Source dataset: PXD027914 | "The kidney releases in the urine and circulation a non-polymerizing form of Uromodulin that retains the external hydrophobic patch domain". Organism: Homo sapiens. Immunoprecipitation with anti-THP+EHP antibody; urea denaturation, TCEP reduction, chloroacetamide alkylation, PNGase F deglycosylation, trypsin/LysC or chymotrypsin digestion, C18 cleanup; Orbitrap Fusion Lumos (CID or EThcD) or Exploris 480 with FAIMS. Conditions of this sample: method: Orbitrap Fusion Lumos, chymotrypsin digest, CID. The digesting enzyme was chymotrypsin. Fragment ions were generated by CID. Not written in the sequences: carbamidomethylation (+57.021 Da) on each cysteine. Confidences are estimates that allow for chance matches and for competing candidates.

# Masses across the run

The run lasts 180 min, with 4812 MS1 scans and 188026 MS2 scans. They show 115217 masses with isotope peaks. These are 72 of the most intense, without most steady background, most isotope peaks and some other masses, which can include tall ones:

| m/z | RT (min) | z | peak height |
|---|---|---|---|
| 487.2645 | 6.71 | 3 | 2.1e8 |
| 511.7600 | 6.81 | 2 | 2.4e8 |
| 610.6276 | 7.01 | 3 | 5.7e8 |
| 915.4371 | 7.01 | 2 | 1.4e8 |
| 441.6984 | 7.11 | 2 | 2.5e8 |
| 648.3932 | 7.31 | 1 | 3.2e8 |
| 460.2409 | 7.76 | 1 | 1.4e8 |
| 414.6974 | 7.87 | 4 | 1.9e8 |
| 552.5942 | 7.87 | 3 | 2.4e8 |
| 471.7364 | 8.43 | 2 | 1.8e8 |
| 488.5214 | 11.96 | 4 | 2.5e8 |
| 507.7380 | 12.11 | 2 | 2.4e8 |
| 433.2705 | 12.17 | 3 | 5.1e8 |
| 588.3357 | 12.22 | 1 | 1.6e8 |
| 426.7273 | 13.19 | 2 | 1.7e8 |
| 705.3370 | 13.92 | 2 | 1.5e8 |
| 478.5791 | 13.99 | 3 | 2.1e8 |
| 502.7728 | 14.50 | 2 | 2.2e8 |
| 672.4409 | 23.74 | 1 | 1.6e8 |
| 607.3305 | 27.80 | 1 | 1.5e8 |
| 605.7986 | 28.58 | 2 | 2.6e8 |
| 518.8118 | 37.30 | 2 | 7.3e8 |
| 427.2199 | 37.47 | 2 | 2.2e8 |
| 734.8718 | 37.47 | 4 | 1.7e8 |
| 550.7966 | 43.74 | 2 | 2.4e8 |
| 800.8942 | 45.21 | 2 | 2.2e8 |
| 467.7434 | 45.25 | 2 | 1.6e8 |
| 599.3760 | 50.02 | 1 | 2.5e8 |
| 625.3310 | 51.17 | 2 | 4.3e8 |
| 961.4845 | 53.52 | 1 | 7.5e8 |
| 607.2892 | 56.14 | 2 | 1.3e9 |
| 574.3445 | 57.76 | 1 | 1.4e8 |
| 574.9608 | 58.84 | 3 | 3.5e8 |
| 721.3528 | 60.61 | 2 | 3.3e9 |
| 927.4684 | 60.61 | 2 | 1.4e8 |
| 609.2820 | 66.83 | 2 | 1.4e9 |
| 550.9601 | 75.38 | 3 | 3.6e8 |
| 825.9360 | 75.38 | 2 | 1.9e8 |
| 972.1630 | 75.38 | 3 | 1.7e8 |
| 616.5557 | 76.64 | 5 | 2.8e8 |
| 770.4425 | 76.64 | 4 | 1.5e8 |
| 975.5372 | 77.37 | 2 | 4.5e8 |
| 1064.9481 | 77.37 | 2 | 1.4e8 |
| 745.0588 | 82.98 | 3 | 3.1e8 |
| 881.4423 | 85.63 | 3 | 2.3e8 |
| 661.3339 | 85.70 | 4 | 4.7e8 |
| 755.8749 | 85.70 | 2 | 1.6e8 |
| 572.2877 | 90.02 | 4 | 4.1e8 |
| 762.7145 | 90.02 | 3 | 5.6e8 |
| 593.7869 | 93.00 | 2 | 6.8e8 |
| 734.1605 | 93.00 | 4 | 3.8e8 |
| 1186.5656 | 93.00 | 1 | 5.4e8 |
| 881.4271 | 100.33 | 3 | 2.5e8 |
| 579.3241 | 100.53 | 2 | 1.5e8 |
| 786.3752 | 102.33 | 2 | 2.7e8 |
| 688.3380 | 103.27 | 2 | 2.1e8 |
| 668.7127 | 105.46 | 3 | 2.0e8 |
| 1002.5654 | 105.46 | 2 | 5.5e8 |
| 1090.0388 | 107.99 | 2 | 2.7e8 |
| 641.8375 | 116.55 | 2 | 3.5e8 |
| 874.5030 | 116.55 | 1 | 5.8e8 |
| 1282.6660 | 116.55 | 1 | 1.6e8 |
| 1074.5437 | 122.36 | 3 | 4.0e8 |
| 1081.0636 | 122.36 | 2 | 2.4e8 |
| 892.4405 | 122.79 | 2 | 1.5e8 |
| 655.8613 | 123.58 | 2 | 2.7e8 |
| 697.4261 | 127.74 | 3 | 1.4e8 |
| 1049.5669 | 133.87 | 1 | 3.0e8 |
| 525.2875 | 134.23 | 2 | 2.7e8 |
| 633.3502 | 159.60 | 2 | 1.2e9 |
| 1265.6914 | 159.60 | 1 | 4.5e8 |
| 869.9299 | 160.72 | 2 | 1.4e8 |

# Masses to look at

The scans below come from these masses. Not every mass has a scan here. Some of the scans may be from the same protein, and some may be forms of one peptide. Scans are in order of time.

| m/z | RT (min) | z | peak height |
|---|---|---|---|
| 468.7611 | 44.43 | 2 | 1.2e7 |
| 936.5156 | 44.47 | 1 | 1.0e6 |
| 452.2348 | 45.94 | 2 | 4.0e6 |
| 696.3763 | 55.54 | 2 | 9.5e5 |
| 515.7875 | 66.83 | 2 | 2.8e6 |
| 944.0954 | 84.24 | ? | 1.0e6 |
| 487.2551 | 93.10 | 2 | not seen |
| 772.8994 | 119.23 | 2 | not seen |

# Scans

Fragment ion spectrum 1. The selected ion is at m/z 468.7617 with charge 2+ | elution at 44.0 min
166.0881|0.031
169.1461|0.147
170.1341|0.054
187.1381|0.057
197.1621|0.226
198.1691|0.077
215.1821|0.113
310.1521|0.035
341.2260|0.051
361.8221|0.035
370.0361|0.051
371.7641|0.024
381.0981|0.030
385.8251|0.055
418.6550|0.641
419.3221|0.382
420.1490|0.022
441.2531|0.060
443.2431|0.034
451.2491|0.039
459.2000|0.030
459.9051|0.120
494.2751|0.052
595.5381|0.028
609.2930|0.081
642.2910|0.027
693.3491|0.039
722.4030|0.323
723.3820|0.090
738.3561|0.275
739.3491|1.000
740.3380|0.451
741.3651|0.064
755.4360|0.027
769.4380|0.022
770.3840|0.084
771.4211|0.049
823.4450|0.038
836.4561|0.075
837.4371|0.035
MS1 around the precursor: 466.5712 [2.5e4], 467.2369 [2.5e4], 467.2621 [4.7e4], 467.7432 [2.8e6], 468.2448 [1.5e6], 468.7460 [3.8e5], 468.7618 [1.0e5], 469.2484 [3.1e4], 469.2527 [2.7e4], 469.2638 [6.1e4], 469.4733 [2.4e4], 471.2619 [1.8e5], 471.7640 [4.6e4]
First choice: ITLDGRVY (90%)
From: IgGFc-binding protein (FCGBP, Q9Y6R7)
What each peak is:
- 187.1381: a2
- 443.2431: b4
- 494.2751: y4
- 609.2930: y5
- 722.4030: y6
- 755.4360: b7
- 823.4450: y7

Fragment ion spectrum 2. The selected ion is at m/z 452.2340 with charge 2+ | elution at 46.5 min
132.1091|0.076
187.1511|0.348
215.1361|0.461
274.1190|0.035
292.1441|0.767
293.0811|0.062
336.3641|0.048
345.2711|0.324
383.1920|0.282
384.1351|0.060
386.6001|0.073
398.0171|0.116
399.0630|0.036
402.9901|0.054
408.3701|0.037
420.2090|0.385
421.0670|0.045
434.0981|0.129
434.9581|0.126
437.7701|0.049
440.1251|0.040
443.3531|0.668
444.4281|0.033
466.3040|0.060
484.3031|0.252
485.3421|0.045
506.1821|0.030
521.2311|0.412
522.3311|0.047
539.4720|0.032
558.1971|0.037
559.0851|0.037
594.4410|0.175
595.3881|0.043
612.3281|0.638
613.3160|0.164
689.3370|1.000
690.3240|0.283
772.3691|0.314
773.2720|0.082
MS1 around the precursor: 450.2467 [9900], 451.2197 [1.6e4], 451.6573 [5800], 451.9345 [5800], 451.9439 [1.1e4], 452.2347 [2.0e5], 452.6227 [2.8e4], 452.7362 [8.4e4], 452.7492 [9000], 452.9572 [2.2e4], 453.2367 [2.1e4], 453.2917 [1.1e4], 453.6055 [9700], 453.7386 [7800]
First choice: TLPATQCL (98%)
From: Immunoglobulin heavy constant alpha 1 (IGHA1, P01876)
What each peak is:
- 187.1511: a2
- 215.1361: b2
- 274.1190: y2-H2O
- 292.1441: y2
- 521.2311: y4
- 612.3281: b6
- 689.3370: y6
- 772.3691: b7

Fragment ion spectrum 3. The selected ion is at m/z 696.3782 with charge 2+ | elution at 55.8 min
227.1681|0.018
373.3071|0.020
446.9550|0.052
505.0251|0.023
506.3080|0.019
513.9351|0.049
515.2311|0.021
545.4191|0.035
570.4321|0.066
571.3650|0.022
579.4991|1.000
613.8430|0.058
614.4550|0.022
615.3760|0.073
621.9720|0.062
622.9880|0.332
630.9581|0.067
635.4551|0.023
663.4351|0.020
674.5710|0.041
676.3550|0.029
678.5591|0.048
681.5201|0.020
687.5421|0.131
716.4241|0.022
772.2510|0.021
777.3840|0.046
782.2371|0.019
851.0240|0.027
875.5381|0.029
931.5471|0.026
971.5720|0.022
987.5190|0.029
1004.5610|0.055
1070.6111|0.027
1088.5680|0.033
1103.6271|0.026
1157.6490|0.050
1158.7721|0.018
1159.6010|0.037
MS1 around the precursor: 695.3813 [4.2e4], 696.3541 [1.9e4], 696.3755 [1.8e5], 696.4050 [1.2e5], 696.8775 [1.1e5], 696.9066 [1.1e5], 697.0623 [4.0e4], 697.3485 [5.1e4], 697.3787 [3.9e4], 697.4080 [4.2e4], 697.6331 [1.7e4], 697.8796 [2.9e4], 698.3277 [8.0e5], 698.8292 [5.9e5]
First choice: AYPESKTPLTATL (90%)
From: Immunoglobulin heavy constant alpha 1 (IGHA1, P01876)
What each peak is:
- 615.3760: y6
- 716.4241: y7
- 777.3840: b7
- 931.5471: y9
- 987.5190: b9
- 1088.5680: b10
- 1157.6490: y11
- 1159.6010: b11

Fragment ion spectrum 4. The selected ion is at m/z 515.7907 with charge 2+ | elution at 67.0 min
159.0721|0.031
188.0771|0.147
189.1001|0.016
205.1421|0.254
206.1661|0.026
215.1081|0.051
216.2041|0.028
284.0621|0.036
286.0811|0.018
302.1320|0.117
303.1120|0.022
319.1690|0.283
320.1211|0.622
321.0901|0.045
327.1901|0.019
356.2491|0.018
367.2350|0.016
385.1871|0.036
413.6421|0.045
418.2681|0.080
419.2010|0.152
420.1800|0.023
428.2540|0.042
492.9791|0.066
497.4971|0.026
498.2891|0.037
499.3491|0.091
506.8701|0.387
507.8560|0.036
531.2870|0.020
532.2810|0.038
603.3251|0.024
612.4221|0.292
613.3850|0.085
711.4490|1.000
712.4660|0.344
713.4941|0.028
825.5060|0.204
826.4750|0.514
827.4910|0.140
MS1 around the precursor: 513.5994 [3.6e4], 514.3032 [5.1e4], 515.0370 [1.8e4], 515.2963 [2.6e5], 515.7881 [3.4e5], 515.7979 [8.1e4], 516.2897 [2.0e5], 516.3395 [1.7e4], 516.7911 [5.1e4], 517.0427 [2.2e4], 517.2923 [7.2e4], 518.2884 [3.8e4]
First choice: ARVTALVN(+0.98)W (99%)
From: Chymotrypsinogen A (P00766, Bos taurus), a common contaminant
What each peak is:
- 320.1211: y2
- 419.2010: y3
- 428.2540: b4
- 532.2810: y4
- 603.3251: y5
- 711.4490: b7
- 826.4750: b8
- 827.4910: b8 13C

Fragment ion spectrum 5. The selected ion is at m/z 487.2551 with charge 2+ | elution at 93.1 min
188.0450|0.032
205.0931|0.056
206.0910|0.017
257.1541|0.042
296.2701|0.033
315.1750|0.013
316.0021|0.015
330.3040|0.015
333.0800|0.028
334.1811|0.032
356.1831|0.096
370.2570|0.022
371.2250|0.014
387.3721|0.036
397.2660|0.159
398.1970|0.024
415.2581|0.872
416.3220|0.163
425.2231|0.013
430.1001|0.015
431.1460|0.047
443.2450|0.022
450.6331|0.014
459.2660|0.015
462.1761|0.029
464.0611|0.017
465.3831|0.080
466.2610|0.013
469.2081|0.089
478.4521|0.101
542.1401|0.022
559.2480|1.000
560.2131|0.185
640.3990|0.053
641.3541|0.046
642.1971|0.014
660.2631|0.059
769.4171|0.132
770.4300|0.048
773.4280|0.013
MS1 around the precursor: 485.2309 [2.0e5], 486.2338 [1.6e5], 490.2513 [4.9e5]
First choice: LSLTPEQW (75%)
From: Immunoglobulin lambda-1 light chain (P0DOX8) (or a close relative), if the peptide is right
What each peak is:
- 205.0931: y1
- 415.2581: b4
- 559.2480: y4
- 641.3541: b6
- 769.4171: b7
- 770.4300: b7 13C

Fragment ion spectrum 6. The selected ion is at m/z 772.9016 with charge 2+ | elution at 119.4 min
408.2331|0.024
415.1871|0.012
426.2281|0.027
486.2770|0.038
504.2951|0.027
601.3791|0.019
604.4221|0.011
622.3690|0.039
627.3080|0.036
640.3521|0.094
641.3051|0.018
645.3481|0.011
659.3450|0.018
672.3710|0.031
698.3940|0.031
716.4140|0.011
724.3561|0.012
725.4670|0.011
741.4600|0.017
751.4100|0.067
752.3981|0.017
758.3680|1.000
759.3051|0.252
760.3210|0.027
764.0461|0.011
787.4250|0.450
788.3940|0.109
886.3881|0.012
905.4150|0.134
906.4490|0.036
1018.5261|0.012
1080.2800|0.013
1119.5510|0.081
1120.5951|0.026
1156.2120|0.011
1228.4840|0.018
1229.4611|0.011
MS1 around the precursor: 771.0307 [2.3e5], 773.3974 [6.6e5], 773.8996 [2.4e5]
First choice: AAPSVTLFPPSSEEL (80%)
From: Immunoglobulin lambda constant 2 (IGLC2, P0DOY2) (or a close relative), if the peptide is right
What each peak is:
- 408.2331: b5-H2O
- 426.2281: b5
- 622.3690: b7-H2O
- 640.3521: b7
- 645.3481: int. PSVTLF
- 758.3680: y7
- 787.4250: b8
- 905.4150: y8
- 1018.5261: y9
- 1119.5510: y10

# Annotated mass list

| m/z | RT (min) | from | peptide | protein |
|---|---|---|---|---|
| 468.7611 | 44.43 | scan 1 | ITLDGRVY | FCGBP |
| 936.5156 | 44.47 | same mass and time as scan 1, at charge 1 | ITLDGRVY | FCGBP |
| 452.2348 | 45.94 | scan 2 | TLPATQCL | IGHA1 |
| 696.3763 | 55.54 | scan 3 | AYPESKTPLTATL | IGHA1 |
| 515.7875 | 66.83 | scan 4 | ARVTALVN(+0.98)W | Chymotrypsinogen A (P00766) of Bos taurus, a contaminant |
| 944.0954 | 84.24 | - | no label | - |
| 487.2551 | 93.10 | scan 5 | LSLTPEQW (uncertain) | Immunoglobulin lambda-1 light chain (P0DOX8) (or a close relative), if the peptide is right |
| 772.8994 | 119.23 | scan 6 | AAPSVTLFPPSSEEL (uncertain) | IGLC2 (or a close relative), if the peptide is right |

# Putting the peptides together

- Scans 2 and 3: 2 peptides of Immunoglobulin heavy constant alpha 1 (IGHA1, P01876). These scans cover residues 71-78 and 207-219 of its 398 residues.